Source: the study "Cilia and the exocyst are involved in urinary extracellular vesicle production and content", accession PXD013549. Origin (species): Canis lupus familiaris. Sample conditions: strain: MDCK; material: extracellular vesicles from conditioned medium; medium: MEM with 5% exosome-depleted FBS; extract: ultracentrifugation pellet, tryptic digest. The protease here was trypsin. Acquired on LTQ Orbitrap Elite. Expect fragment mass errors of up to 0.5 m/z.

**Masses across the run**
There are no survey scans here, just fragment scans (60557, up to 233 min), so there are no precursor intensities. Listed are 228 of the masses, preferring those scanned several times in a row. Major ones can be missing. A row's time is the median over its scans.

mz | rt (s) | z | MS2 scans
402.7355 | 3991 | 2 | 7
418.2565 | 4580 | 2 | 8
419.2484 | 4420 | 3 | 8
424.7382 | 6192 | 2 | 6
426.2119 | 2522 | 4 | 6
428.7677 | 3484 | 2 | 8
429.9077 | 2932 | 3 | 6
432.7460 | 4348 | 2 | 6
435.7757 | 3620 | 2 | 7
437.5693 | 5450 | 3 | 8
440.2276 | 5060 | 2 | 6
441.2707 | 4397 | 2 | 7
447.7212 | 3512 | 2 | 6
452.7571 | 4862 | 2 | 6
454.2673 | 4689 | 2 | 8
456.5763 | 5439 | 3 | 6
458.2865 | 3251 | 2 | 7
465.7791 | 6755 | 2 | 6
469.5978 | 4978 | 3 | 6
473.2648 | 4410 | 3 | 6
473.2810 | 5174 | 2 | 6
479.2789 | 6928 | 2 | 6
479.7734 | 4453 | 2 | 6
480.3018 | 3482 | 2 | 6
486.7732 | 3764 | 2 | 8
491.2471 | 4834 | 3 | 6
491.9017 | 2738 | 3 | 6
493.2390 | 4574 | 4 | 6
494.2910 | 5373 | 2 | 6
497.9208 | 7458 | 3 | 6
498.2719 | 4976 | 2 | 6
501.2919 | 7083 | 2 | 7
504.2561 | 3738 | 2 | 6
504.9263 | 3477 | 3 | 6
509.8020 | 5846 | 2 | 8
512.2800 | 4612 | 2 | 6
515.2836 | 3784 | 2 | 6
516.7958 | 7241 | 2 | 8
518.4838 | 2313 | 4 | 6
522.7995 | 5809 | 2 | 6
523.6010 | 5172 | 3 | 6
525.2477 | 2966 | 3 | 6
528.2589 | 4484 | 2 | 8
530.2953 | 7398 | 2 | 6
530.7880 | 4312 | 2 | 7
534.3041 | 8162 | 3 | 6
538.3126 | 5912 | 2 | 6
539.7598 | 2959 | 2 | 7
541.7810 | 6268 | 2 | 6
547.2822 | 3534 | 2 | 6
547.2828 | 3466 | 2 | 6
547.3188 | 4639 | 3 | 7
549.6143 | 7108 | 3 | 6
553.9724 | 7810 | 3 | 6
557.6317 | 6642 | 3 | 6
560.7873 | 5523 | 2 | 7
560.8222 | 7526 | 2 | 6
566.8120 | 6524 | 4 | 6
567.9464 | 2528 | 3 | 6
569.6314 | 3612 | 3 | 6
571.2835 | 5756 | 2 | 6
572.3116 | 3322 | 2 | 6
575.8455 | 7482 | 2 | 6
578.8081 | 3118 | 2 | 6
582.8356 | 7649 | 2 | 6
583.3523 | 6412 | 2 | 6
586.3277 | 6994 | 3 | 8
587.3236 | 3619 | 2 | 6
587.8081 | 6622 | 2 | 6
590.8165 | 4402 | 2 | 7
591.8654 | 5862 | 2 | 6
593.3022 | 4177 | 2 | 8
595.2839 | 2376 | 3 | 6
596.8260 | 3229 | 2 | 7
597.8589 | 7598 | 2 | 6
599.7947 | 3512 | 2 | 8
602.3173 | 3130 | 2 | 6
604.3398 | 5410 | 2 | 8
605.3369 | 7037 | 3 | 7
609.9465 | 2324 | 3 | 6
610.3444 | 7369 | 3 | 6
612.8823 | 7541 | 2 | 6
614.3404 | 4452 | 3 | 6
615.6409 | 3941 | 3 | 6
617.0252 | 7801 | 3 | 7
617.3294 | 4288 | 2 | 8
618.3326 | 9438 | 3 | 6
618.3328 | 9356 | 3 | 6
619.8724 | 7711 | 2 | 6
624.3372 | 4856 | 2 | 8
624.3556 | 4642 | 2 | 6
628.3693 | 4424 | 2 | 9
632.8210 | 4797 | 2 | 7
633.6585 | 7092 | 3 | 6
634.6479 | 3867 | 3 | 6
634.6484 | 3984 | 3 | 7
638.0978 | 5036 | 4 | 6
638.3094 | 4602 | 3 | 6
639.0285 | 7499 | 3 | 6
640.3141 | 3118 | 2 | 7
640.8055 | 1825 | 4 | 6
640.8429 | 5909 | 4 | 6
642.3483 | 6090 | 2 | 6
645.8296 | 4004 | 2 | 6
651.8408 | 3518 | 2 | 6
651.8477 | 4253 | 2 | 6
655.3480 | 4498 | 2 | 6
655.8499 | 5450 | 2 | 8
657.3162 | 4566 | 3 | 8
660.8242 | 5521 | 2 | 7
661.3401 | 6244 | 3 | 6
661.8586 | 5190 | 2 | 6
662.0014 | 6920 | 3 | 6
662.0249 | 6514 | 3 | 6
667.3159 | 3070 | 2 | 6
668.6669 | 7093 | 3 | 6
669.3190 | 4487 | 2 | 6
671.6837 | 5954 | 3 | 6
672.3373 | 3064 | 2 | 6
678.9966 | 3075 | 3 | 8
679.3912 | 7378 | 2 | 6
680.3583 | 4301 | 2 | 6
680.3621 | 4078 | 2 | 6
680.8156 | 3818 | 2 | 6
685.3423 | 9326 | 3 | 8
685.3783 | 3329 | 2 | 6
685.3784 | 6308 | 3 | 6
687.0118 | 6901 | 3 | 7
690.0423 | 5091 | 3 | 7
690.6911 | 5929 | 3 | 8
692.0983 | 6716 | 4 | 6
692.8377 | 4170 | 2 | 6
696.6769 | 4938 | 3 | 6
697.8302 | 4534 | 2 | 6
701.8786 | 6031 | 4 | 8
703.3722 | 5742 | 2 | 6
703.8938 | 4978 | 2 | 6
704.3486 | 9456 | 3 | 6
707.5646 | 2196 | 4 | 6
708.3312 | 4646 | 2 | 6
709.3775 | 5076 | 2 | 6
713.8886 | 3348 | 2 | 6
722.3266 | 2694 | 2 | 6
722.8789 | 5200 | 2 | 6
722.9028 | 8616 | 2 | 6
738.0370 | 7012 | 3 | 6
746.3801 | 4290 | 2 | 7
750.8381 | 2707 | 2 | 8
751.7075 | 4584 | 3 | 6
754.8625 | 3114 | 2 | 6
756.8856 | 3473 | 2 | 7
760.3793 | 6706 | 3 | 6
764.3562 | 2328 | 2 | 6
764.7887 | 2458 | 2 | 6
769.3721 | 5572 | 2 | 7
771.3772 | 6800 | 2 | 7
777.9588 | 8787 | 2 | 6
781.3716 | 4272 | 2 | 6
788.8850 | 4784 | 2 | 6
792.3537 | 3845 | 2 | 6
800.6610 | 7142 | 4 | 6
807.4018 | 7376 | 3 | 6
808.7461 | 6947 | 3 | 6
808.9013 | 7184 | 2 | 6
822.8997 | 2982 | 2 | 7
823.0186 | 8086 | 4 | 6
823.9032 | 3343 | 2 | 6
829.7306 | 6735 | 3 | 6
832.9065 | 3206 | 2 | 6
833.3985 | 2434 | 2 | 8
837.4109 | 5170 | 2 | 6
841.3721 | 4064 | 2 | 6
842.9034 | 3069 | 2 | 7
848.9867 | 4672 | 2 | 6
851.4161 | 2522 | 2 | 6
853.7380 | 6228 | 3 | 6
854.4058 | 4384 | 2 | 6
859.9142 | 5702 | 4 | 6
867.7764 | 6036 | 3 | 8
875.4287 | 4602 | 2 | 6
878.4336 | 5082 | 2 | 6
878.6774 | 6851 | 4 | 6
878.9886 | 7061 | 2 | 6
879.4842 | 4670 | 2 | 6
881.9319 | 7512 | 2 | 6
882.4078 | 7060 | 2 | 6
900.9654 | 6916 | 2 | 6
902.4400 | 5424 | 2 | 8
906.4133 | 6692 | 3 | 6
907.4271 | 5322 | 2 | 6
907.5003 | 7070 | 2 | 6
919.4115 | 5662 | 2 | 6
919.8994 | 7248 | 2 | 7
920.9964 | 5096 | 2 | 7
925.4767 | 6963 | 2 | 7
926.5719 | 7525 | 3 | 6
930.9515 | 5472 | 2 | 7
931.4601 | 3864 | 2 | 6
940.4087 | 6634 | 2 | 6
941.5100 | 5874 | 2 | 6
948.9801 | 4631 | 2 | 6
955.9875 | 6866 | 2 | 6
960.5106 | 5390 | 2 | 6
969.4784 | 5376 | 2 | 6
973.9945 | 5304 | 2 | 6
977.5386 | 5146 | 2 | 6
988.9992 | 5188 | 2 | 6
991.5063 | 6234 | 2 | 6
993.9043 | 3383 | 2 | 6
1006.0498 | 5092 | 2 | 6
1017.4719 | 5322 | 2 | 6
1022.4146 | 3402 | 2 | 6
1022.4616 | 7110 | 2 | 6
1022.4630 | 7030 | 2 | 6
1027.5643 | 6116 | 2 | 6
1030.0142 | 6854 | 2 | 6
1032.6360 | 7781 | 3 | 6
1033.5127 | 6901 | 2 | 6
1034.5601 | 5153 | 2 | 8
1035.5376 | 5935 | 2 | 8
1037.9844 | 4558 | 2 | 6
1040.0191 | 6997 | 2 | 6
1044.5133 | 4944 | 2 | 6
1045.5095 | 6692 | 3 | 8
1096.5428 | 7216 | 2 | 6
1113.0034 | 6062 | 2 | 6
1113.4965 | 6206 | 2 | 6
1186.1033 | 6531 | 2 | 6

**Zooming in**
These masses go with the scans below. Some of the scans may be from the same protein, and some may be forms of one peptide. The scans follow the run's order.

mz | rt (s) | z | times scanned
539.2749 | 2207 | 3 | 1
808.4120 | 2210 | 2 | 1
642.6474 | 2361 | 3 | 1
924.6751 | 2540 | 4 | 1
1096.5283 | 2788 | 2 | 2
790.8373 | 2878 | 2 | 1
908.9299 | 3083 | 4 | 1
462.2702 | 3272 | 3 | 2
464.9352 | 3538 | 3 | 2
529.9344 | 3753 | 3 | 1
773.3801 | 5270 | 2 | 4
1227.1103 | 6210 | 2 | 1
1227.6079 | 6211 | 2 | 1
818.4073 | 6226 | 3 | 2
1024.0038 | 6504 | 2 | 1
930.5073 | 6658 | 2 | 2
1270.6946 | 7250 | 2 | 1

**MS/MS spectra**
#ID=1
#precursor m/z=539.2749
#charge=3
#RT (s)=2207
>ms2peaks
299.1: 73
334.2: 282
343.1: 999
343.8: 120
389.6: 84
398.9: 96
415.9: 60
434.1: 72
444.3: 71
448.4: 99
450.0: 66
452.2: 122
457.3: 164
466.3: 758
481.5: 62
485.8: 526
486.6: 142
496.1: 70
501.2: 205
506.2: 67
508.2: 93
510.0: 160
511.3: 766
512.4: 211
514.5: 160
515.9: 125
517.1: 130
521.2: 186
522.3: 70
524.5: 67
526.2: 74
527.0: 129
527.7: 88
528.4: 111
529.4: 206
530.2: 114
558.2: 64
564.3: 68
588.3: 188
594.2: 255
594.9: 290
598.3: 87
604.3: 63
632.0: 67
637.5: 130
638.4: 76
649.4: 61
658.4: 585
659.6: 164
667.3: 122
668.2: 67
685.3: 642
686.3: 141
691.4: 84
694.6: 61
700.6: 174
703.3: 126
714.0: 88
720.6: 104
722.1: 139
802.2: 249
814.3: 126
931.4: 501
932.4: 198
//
Match: SSDRGTVVEPSGTPAR
Confidence: 0.99
Source protein: InaD-like protein (PATJ, E2QYC9)
Fragment matches:
343.1 → y3
444.3 → y4
501.2 → y5
588.3 → y6
685.3 → y7
814.3 → y8
604.3 → b6
703.3 → b7
802.2 → b8
931.4 → b9
466.3 → b9²⁺
514.5 → b10²⁺
558.2 → b11²⁺
637.5 → b13²⁺
667.3 → y7-H2O
457.3 → y9²⁺ or b9-H2O²⁺
686.3 → y7 M+1
932.4 → b9 M+1

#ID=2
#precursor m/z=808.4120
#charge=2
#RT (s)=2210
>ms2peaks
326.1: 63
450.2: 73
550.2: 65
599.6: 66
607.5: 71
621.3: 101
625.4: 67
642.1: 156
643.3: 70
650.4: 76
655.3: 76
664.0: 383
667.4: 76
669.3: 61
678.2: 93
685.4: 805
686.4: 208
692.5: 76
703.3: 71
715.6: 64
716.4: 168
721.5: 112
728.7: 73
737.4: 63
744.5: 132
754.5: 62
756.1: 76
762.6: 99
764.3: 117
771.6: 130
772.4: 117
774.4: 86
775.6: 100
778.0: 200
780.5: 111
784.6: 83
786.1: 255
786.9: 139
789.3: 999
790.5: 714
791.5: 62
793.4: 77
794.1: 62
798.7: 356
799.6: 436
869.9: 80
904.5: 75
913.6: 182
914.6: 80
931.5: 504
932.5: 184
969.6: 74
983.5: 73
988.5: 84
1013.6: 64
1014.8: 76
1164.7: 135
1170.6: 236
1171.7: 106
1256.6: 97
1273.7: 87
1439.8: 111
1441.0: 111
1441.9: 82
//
The same neutral mass as scan 1, at another charge and at about the same time. Shared peaks include that scan's b7, b9 and y7.
Match: SSDRGTVVEPSGTPAR
Confidence: 0.90
Source protein: InaD-like protein (PATJ, E2QYC9)
Fragment matches:
685.4 → y7
913.6 → y9
1170.6 → y12
664.0 → y13²⁺
703.3 → b7
931.5 → b9
1273.7 → b13
326.1 → y3-NH3
667.4 → y7-H2O
756.1 → y15-H2O²⁺
1256.6 → b13-NH3
774.4 → a8
721.5 → y14²⁺ or b15²⁺
799.6 → p-H2O²⁺
914.6 → y9 M+1
932.5 → b9 M+1
1171.7 → y12 M+1

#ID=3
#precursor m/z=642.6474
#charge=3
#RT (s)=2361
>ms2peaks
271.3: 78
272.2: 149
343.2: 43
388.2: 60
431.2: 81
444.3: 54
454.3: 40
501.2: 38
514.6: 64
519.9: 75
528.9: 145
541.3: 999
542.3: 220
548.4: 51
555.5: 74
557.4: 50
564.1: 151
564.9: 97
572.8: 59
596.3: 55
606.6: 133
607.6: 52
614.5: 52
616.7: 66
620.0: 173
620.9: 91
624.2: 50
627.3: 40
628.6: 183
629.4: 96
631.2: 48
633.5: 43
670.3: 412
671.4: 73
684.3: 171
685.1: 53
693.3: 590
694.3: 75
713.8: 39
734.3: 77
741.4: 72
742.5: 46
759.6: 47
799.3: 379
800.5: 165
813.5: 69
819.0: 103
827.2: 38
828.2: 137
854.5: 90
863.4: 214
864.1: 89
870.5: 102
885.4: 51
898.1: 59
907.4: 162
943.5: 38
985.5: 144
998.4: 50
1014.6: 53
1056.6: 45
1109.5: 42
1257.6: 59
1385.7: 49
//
Match: ISGDKPSGAQDAEEPTAPR
Confidence: 0.99
Source protein: Inverted formin-2 (INF2, A0A8P0SM50)
Fragment matches:
272.2 → y2
343.2 → y3
444.3 → y4
541.3 → y5
670.3 → y6
799.3 → y7
870.5 → y8
985.5 → y9
557.4 → y10²⁺
863.4 → y17²⁺
907.4 → y18²⁺
501.2 → b5
813.5 → b9
1056.6 → b11
528.9 → b11²⁺
564.1 → b12²⁺
628.6 → b13²⁺
1385.7 → b14
693.3 → b14²⁺
828.2 → b17²⁺
548.4 → y10-H2O²⁺
854.5 → y17-H2O²⁺
519.9 → b11-H2O²⁺
1109.5 → b12-H2O
620.0 → b13-H2O²⁺
684.3 → b14-H2O²⁺
819.0 → b17-H2O²⁺
542.3 → y5 M+1
671.4 → y6 M+1
800.5 → y7 M+1

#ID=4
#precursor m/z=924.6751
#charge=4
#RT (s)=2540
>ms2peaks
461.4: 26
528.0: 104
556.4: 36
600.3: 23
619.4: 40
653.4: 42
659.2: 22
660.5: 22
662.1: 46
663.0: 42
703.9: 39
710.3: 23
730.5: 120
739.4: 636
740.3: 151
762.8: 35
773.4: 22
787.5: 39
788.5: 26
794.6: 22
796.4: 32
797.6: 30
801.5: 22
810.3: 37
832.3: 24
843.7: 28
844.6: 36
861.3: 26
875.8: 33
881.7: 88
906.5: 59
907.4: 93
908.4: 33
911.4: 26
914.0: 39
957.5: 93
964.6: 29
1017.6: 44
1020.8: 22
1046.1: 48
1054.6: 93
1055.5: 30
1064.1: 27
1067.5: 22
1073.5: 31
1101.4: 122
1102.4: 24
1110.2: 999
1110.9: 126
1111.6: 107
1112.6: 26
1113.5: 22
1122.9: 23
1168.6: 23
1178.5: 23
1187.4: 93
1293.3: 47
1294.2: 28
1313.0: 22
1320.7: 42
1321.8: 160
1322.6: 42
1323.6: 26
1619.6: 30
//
Match: VGDRGPAGPP[Oxidation]GGP[Oxidation]GDKGDP[Oxidation]GEDGQPGPDGPP[Oxidation]GPAGTTGQR
Confidence: 0.35
Source protein: Collagen type V alpha 2 chain (COL5A2, A0A8C0N620), if the peptide is right
Fragment matches:
619.4 → y6
787.5 → y8
957.5 → y10
1054.6 → y11
528.0 → y11²⁺
1111.6 → y12
556.4 → y12²⁺
739.4 → y16²⁺
907.4 → y29³⁺
653.4 → b7
710.3 → b8
660.5 → b15²⁺
1046.1 → b23²⁺
1110.2 → b24²⁺
1187.4 → b26²⁺
1293.3 → b28²⁺
1321.8 → b29²⁺
881.7 → b29³⁺
730.5 → y16-H2O²⁺
1101.4 → b24-H2O²⁺ or b24-NH3²⁺
1055.5 → y11 M+1
1112.6 → y12 M+1

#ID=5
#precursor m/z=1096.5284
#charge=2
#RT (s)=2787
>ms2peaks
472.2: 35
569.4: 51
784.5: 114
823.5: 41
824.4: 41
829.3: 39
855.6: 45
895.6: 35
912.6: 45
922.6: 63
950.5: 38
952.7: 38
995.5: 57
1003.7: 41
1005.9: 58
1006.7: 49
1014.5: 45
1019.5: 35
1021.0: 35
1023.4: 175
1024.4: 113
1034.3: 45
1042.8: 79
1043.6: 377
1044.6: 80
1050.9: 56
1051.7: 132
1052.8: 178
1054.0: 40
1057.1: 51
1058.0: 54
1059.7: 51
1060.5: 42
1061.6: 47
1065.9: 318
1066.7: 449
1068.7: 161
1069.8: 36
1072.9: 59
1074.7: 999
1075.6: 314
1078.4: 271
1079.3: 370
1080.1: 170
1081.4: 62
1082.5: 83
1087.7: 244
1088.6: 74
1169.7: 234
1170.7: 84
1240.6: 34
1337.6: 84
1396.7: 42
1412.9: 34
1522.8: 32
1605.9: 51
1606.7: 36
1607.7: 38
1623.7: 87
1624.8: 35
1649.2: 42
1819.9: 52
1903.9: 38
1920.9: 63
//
Match: RTSSTC[Carbamidomethyl]SNESLNAGGTPVTPR
Confidence: 0.99
Source protein: TBC1 domain family member 4 (TBC1D4, A0A8C0MST8)
Fragment matches:
472.2 → y4
569.4 → y5
784.5 → y8
855.6 → y9
1082.5 → y11
1169.7 → y12
1023.4 → b9
1337.6 → b12
1522.8 → b15
1623.7 → b16
1819.9 → b18
1920.9 → b19
1605.9 → b16-H2O
1903.9 → b19-NH3
995.5 → a9
1087.7 → p-H2O²⁺
1024.4 → b9 M+1
1170.7 → y12 M+1
1624.8 → b16 M+1

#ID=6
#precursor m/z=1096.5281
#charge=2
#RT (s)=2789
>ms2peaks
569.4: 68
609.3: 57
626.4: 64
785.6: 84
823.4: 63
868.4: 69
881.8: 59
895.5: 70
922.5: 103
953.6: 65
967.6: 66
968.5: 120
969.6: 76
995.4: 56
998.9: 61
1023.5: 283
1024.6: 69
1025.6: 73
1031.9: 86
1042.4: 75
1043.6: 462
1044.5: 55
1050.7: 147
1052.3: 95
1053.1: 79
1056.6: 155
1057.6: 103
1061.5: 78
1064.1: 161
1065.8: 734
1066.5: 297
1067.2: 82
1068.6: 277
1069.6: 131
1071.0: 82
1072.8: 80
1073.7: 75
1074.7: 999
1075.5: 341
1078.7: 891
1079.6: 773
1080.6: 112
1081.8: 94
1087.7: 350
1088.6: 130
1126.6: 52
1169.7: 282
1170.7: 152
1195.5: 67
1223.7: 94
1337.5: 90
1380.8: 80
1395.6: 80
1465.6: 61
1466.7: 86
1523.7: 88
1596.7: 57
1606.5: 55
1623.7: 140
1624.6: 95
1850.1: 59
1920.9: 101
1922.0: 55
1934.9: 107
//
The same precursor as scan 5 and at about the same time. Shared peaks include that scan's b9, b12, b16, b19, y5 and y12.
Match: RTSSTC[Carbamidomethyl]SNESLNAGGTPVTPR
Confidence: 0.90
Source protein: TBC1 domain family member 4 (TBC1D4, A0A8C0MST8)
Fragment matches:
569.4 → y5
1169.7 → y12
1934.9 → y19
1023.5 → b9
1223.7 → b11
1337.5 → b12
1465.6 → b14
1623.7 → b16
1920.9 → b19
995.4 → a9
1195.5 → a11
1087.7 → p-H2O²⁺
1024.6 → b9 M+1
1170.7 → y12 M+1
1624.6 → b16 M+1
1922.0 → b19 M+1

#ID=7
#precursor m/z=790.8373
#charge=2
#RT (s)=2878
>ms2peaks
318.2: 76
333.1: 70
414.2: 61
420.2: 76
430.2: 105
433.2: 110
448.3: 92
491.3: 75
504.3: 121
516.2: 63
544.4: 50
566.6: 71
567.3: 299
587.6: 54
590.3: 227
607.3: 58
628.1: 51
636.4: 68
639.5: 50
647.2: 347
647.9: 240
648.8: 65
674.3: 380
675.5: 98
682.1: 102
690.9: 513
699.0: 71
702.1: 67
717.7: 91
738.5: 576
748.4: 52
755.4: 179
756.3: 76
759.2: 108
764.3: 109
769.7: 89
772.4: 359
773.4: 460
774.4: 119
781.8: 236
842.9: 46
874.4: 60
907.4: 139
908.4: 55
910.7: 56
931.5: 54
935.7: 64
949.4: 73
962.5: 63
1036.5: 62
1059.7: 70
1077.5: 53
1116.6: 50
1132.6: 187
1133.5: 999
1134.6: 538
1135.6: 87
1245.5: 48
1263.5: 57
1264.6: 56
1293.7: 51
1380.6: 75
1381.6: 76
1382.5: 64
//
Match: SISC[Carbamidomethyl]PSC[Carbamidomethyl]N[Deamidated]GLADGNK
Confidence: 0.99
Source protein: Teneurin-4 (TENM4, A0A8C0S9E6)
Fragment matches:
318.2 → y3
433.2 → y4
504.3 → y5
674.3 → y7
949.4 → y9
1036.5 → y10
1133.5 → y11
567.3 → y11²⁺
1293.7 → y12
647.2 → y12²⁺
1380.6 → y13
690.9 → y13²⁺
448.3 → b4
907.4 → b8
1077.5 → b10
1263.5 → b12
772.4 → y8-NH3
931.5 → y9-H2O
1116.6 → y11-NH3
682.1 → y13-H2O²⁺
738.5 → y14-H2O²⁺
430.2 → b4-H2O
1245.5 → b12-H2O
420.2 → a4
764.3 → a7
781.8 → p-H2O²⁺
675.5 → y7 M+1
908.4 → b8 M+1
1134.6 → y11 M+1
1264.6 → b12 M+1
1381.6 → y13 M+1

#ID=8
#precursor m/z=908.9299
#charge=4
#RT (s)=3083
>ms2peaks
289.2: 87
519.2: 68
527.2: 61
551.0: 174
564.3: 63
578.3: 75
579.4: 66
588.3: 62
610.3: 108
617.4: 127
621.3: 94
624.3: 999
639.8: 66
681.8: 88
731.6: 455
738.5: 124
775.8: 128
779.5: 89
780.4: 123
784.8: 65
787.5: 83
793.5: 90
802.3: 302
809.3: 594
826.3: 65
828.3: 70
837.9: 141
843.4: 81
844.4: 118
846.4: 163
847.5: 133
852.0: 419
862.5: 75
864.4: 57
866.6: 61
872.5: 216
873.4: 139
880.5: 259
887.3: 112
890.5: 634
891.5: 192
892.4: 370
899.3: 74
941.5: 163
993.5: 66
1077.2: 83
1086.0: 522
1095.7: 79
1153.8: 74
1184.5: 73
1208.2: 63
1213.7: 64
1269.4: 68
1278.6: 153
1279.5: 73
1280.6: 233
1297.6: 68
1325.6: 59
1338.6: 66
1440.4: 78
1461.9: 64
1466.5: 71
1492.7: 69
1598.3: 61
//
Match: VGDRGPAGPPGGPGDKGDPGEDGQPGPDGPPGPAGTTGQR as its M+1 isotope
Confidence: 0.90
Source protein: Collagen type V alpha 2 chain (COL5A2, A0A8C0N620)
Fragment matches:
787.5 → y8
844.4 → y9
941.5 → y10
1095.7 → y12
731.6 → y16²⁺
843.4 → b19²⁺
624.3 → b21³⁺
993.5 → b22²⁺
681.8 → b23³⁺
1086.0 → b24²⁺
775.8 → b26³⁺
846.4 → b28³⁺
1297.6 → b29²⁺
826.3 → y9-H2O
564.3 → b6-H2O
887.3 → b10-NH3
862.5 → b20-H2O²⁺
1077.2 → b24-H2O²⁺
779.5 → a9
872.5 → y28³⁺ or y19-H2O²⁺

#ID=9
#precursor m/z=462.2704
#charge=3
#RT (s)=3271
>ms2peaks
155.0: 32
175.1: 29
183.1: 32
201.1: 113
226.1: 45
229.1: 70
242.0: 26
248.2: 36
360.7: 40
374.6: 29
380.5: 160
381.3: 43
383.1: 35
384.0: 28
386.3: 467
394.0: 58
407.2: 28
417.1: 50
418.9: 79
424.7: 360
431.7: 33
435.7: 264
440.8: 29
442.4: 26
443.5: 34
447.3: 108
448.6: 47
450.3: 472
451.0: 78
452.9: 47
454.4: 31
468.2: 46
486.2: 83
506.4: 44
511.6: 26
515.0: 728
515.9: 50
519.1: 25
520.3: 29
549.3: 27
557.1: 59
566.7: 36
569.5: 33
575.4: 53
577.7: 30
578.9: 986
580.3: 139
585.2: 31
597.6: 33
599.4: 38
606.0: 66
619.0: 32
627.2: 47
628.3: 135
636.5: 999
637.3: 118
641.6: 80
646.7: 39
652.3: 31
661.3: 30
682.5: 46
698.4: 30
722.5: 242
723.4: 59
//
Match: IDKELVNRIER
Confidence: 0.99
Source protein: Tryptophan--tRNA ligase, cytoplasmic (WARS1, A0A8C0MJL8)
Fragment matches:
175.1 → y1
450.3 → y7²⁺
515.0 → y8²⁺
578.9 → y9²⁺
386.3 → y9³⁺
636.5 → y10²⁺
424.7 → y10³⁺
229.1 → b2
486.2 → b4
599.4 → b5
698.4 → b6
201.1 → a2
380.5 → y9-H2O³⁺ or y9-NH3³⁺

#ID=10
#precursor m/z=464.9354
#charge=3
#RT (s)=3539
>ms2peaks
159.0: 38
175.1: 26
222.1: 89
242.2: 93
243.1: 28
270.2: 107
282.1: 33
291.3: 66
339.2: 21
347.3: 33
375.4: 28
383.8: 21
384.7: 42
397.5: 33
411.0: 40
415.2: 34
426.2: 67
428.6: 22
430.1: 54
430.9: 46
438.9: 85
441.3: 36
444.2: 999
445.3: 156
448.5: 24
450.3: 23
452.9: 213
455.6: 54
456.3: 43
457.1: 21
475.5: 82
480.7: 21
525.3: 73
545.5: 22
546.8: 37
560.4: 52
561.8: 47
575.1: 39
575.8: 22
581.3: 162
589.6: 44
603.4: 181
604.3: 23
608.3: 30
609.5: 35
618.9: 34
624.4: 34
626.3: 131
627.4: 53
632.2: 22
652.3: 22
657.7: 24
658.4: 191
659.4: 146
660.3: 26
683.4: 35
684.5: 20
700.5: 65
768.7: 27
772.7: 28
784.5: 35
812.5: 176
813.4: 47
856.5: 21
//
Match: RVGIVTWHPTAR
Confidence: 0.98
Source protein: Coronin (A0A8C0NZ37)
Fragment matches:
175.1 → y1
444.2 → y4
581.3 → y5
618.9 → y11²⁺
525.3 → b5
626.3 → b6
812.5 → b7
475.5 → b8²⁺
608.3 → b6-H2O
159.0 → W immonium
445.3 → y4 M+1
627.4 → b6 M+1
813.4 → b7 M+1

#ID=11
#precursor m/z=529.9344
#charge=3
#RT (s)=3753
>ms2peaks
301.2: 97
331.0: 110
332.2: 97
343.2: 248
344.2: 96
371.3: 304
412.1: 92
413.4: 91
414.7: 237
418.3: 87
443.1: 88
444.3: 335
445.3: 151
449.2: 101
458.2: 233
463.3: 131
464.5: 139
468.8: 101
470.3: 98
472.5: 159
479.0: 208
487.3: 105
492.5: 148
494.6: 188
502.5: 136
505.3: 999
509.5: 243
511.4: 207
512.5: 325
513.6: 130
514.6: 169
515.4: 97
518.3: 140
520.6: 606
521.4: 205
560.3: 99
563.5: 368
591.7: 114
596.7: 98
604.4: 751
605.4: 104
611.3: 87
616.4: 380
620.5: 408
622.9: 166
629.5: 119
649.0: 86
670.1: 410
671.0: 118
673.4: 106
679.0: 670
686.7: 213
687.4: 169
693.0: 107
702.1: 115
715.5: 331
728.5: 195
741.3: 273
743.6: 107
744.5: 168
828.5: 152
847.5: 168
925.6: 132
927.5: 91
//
Match: [Carbamidomethyl]-KYNPTWHC[Carbamidomethyl]IVGR
Confidence: 0.55
Competing matches: K[Carbamidomethyl]YNPTWHC[Carbamidomethyl]IVGR, probability 0.20
Localization is not certain.
Source protein: Dynein light chain (DYNLL1, A0A8C0T786), if the peptide is right
Fragment matches for the leading candidate:
444.3 → y4
604.4 → y5
741.3 → y6
371.3 → y6²⁺
927.5 → y7
464.5 → y7²⁺
563.5 → y9²⁺
620.5 → y10²⁺
702.1 → y11²⁺
463.3 → b3
560.3 → b4
847.5 → b6
629.5 → b9²⁺
679.0 → b10²⁺
670.1 → b10-H2O²⁺
605.4 → y5 M+1

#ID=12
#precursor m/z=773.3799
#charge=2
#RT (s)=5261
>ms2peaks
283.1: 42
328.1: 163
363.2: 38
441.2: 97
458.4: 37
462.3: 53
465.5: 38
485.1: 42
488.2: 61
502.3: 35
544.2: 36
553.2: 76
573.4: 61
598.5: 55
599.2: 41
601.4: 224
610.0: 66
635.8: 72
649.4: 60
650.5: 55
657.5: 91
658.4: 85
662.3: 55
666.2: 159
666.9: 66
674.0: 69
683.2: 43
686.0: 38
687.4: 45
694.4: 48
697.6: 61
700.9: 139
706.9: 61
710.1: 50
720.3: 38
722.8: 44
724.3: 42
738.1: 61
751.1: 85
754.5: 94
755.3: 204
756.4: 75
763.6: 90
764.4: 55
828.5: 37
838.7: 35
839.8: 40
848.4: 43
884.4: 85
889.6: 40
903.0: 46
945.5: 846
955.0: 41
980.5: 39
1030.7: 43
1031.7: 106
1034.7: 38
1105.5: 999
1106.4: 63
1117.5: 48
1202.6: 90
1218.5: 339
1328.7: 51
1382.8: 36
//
Match: DVIIC[Carbamidomethyl]PDASLEDAK
Confidence: 0.99
Source protein: Parkinson disease protein 7 homolog (PARK7, A0A8C0MWN2)
Fragment matches:
462.3 → y4
662.3 → y6
848.4 → y8
945.5 → y9
1105.5 → y10
1218.5 → y11
610.0 → y11²⁺
666.2 → y12²⁺
328.1 → b3
441.2 → b4
601.4 → b5
884.4 → b8
1328.7 → b12
657.5 → y12-H2O²⁺
573.4 → a5
1106.4 → y10 M+1

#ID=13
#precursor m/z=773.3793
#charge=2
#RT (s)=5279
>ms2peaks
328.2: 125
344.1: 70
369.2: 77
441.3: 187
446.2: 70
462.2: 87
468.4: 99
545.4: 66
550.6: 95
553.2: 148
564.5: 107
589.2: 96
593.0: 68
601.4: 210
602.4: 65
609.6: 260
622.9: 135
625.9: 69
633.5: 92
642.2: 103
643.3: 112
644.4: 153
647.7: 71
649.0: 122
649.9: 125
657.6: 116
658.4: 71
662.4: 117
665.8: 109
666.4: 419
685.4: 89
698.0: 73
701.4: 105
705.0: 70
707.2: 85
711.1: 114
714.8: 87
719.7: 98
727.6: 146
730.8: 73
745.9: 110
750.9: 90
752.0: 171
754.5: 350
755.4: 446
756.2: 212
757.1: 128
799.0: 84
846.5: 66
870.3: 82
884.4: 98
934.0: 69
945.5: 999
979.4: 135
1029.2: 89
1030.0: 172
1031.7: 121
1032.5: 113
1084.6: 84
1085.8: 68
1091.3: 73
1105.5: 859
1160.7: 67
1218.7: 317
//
The same precursor as scan 12 and at about the same time. Recurring here: scan 12's b5, b8, y4, y6, y9, y10, y11 and y12²⁺.
Match: DVIIC[Carbamidomethyl]PDASLEDAK
Confidence: 0.99
Source protein: Parkinson disease protein 7 homolog (PARK7, A0A8C0MWN2)
Fragment matches:
462.2 → y4
662.4 → y6
945.5 → y9
1105.5 → y10
1218.7 → y11
666.4 → y12²⁺
328.2 → b3
441.3 → b4
601.4 → b5
884.4 → b8
1084.6 → b10
644.4 → y6-H2O
602.4 → b5 M+1

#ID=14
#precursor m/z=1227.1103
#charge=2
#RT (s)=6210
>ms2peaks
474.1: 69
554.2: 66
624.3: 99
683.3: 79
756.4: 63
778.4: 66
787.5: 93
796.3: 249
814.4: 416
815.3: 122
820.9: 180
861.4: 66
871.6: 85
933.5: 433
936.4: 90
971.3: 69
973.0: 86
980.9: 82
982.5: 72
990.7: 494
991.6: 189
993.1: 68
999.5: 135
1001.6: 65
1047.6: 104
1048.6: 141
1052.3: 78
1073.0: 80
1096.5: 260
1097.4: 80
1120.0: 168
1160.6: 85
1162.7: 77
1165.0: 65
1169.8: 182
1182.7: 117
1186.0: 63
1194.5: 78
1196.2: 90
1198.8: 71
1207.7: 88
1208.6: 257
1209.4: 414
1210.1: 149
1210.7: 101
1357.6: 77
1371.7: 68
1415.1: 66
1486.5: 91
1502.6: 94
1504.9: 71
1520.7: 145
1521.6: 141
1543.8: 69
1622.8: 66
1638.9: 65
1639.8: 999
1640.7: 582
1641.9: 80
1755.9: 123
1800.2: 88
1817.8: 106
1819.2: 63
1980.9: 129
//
Match: DVTGTPKDPGNFQYPAEAALAYK
Confidence: 0.90
Source protein: NAD(P)H dehydrogenase [quinone] 1 (A0A8C0T6C3)
Fragment matches:
933.5 → y9
1096.5 → y10
1371.7 → y12
1639.8 → y15
820.9 → y15²⁺
990.7 → y18²⁺
1120.0 → y21²⁺
1169.8 → y22²⁺
474.1 → b5
814.4 → b8
1357.6 → b13
1520.7 → b14
1817.8 → b17
1207.7 → y11-NH3
1622.8 → y15-NH3
1160.6 → y22-H2O²⁺
554.2 → b6-NH3
796.3 → b8-H2O
815.3 → b8 M+1
1097.4 → y10 M+1
1521.6 → b14 M+1
1640.7 → y15 M+1

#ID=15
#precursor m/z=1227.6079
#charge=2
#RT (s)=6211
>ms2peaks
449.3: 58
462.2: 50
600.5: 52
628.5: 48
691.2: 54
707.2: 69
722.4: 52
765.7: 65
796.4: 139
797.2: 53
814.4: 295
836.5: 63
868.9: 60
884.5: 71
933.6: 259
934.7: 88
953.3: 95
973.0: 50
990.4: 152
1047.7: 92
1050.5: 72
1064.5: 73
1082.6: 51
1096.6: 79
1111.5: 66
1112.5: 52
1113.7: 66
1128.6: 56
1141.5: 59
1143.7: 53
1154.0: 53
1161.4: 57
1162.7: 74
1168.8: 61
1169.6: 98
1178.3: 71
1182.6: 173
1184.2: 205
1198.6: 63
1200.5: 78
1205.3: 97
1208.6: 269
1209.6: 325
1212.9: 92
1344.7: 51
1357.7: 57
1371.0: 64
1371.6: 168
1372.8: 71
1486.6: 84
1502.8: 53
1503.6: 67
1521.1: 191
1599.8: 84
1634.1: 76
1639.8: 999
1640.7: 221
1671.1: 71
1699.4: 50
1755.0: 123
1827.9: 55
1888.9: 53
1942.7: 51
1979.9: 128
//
Match: DVTGTPKDPGNFQYPAEAALAYK as its M+1 isotope
Confidence: 0.99
Source protein: NAD(P)H dehydrogenase [quinone] 1 (A0A8C0T6C3)
Fragment matches:
836.5 → y8
933.6 → y9
1096.6 → y10
1371.6 → y12
1639.8 → y15
1755.0 → y16
1979.9 → y18
990.4 → y18²⁺
1169.6 → y22²⁺
814.4 → b8
1082.6 → b11
1357.7 → b13
1888.9 → b18
796.4 → b8-H2O
1064.5 → b11-H2O
1502.8 → b14-H2O
1503.6 → b14-NH3
1599.8 → b15-H2O
934.7 → y9 M+1
1372.8 → y12 M+1
1640.7 → y15 M+1

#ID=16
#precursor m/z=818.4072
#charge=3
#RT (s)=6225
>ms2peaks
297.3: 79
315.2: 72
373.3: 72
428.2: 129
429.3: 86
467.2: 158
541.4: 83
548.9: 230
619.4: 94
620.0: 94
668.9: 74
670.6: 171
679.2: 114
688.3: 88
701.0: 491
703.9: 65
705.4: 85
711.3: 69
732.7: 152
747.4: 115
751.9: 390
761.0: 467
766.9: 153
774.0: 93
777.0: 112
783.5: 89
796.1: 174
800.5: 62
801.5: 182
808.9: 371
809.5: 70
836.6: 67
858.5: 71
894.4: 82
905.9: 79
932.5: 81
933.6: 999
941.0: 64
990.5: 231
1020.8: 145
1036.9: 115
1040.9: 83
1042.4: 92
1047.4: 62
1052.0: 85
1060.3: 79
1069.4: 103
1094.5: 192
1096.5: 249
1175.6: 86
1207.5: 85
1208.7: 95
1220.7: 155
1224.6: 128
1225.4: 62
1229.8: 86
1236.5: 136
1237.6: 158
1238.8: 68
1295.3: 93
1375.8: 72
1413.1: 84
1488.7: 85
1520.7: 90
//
Same neutral mass as scan 14, in a different charge state and at about the same time. The peaks in common include scan 14's b14, y9, y10 and y18²⁺.
Match: DVTGTPKDPGNFQYPAEAALAYK
Confidence: 0.90
Source protein: NAD(P)H dehydrogenase [quinone] 1 (A0A8C0T6C3)
Fragment matches:
933.6 → y9
467.2 → y9²⁺
1096.5 → y10
548.9 → y10²⁺
1224.6 → y11
990.5 → y18²⁺
1040.9 → y19²⁺
1069.4 → y20²⁺
373.3 → b4
679.2 → b13²⁺
1520.7 → b14
761.0 → b14²⁺
808.9 → b15²⁺
1036.9 → b20²⁺
619.4 → y6-NH3
1207.5 → y11-NH3
894.4 → b9-NH3
670.6 → b13-H2O²⁺
751.9 → b14-H2O²⁺
800.5 → b15-H2O²⁺
747.4 → y7-H2O or y21³⁺
1225.4 → y11 M+1

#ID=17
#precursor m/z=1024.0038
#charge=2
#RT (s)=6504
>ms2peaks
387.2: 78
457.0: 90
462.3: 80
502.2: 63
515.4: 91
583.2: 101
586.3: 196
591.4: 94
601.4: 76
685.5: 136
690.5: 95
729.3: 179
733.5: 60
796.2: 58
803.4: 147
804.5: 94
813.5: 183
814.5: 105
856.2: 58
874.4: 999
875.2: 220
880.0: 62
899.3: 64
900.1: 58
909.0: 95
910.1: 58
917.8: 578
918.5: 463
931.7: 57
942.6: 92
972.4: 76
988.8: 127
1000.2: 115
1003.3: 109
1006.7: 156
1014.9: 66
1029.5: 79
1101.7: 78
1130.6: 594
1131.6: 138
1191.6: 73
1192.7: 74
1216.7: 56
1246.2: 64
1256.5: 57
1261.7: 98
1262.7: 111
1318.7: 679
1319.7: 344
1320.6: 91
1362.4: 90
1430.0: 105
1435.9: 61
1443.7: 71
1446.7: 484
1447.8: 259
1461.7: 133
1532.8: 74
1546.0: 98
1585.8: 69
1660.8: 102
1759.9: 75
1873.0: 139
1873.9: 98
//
Match: IGDTDVQGMTSEQVAQVLR
Confidence: 0.90
Source protein: InaD-like protein (PATJ, E2QYC9)
Fragment matches:
515.4 → y4
586.3 → y5
685.5 → y6
813.5 → y7
942.6 → y8
1029.5 → y9
1130.6 → y10
1261.7 → y11
1318.7 → y12
1446.7 → y13
1546.0 → y14
502.2 → b5
601.4 → b6
729.3 → b7
1461.7 → b14
1532.8 → b15
1759.9 → b17
1873.0 → b18
583.2 → b6-H2O
899.3 → b9-H2O
1216.7 → b12-H2O
1443.7 → b14-H2O
1660.8 → b16 or y15
814.5 → y7 M+1
1131.6 → y10 M+1
1319.7 → y12 M+1
1447.8 → y13 M+1
1873.9 → b18 M+1

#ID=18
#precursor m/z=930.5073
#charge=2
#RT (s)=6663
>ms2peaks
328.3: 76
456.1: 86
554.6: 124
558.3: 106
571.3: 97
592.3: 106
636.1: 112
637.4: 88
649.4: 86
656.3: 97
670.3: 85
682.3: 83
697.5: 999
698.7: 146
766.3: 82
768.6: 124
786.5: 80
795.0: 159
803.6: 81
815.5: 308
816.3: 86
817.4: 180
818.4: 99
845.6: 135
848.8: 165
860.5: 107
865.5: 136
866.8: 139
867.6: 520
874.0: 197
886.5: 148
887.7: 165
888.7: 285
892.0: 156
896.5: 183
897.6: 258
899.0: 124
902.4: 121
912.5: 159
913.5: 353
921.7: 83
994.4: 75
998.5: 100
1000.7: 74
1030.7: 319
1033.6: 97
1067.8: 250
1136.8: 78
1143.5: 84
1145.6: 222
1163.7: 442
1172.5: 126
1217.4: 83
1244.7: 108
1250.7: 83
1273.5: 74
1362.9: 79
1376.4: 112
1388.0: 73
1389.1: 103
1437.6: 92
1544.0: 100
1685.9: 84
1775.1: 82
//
Match: QILTC[Carbamidomethyl]TIYGIPQPTVR
Confidence: 0.98
Source protein: Vascular endothelial growth factor receptor 1 (FLT1, A0A8C0NYS8)
Fragment matches:
697.5 → y6
867.6 → y8
1030.7 → y9
1143.5 → y10
1244.7 → y11
866.8 → y15²⁺
456.1 → b4
1163.7 → b10
1685.9 → b15
1388.0 → y12-NH3
1033.6 → b9-NH3
1145.6 → b10-H2O
921.7 → p-H2O²⁺
698.7 → y6 M+1

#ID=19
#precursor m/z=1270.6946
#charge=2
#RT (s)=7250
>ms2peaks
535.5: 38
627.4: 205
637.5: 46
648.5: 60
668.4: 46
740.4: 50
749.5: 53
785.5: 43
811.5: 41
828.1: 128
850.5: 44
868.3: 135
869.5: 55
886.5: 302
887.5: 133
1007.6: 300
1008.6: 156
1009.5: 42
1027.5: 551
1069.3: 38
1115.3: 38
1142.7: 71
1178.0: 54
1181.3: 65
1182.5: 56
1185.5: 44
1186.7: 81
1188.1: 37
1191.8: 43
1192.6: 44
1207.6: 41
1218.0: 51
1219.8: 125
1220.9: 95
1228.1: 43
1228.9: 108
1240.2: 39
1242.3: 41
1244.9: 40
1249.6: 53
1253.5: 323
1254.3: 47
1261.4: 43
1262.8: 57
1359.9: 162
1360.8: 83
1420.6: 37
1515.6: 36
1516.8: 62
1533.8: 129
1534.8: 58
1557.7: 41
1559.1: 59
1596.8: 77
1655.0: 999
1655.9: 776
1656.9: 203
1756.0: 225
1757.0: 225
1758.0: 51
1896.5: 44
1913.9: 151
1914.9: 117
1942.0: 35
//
Match: DPVGETSVTPPTPAALPVALPAVANR
Confidence: 0.99
Source protein: InaD-like protein (PATJ, E2QYC9)
Fragment matches:
627.4 → y6
740.4 → y7
811.5 → y8
1007.6 → y10
1191.8 → y12
1262.8 → y13
1359.9 → y14
1655.0 → y17
828.1 → y17²⁺
1756.0 → y18
1942.0 → y20
1115.3 → y23²⁺
785.5 → b8
886.5 → b9
1420.6 → b15
1533.8 → b16
1913.9 → b20
668.4 → b7-H2O
868.3 → b9-H2O
869.5 → b9-H2O M+1
887.5 → b9 M+1
1008.6 → y10 M+1
1360.8 → y14 M+1
1534.8 → b16 M+1
1655.9 → y17 M+1
1757.0 → y18 M+1
1914.9 → b20 M+1

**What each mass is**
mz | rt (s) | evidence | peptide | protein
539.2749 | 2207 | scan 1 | SSDRGTVVEPSGTPAR | PATJ
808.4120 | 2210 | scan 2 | SSDRGTVVEPSGTPAR | PATJ
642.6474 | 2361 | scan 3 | ISGDKPSGAQDAEEPTAPR | INF2
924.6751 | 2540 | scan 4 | VGDRGPAGPP[Oxidation]GGP[Oxidation]GDKGDP[Oxidation]GEDGQPGPDGPP[Oxidation]GPAGTTGQR (only a guess) | COL5A2, if the peptide is right
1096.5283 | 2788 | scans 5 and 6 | RTSSTC[Carbamidomethyl]SNESLNAGGTPVTPR | TBC1D4
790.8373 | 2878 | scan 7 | SISC[Carbamidomethyl]PSC[Carbamidomethyl]N[Deamidated]GLADGNK | TENM4
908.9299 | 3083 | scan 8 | VGDRGPAGPPGGPGDKGDPGEDGQPGPDGPPGPAGTTGQR as its M+1 isotope | COL5A2
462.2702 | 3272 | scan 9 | IDKELVNRIER | WARS1
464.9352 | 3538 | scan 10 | RVGIVTWHPTAR | Coronin (A0A8C0NZ37)
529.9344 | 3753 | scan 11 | [Carbamidomethyl]-KYNPTWHC[Carbamidomethyl]IVGR (uncertain) | DYNLL1, if the peptide is right
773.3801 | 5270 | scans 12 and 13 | DVIIC[Carbamidomethyl]PDASLEDAK | PARK7
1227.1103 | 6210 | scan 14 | DVTGTPKDPGNFQYPAEAALAYK | NAD(P)H dehydrogenase [quinone] 1 (A0A8C0T6C3)
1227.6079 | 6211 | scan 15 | DVTGTPKDPGNFQYPAEAALAYK as its M+1 isotope | NAD(P)H dehydrogenase [quinone] 1 (A0A8C0T6C3)
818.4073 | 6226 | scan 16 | DVTGTPKDPGNFQYPAEAALAYK | NAD(P)H dehydrogenase [quinone] 1 (A0A8C0T6C3)
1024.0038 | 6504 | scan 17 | IGDTDVQGMTSEQVAQVLR | PATJ
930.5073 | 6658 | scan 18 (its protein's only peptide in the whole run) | QILTC[Carbamidomethyl]TIYGIPQPTVR | FLT1 (rests on one peptide)
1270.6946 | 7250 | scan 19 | DPVGETSVTPPTPAALPVALPAVANR | PATJ

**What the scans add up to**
- Scans 1, 2, 17 and 19: 3 peptides of InaD-like protein (PATJ, E2QYC9). These scans cover residues 296-314, 327-352 and 464-479 of its 1828 residues.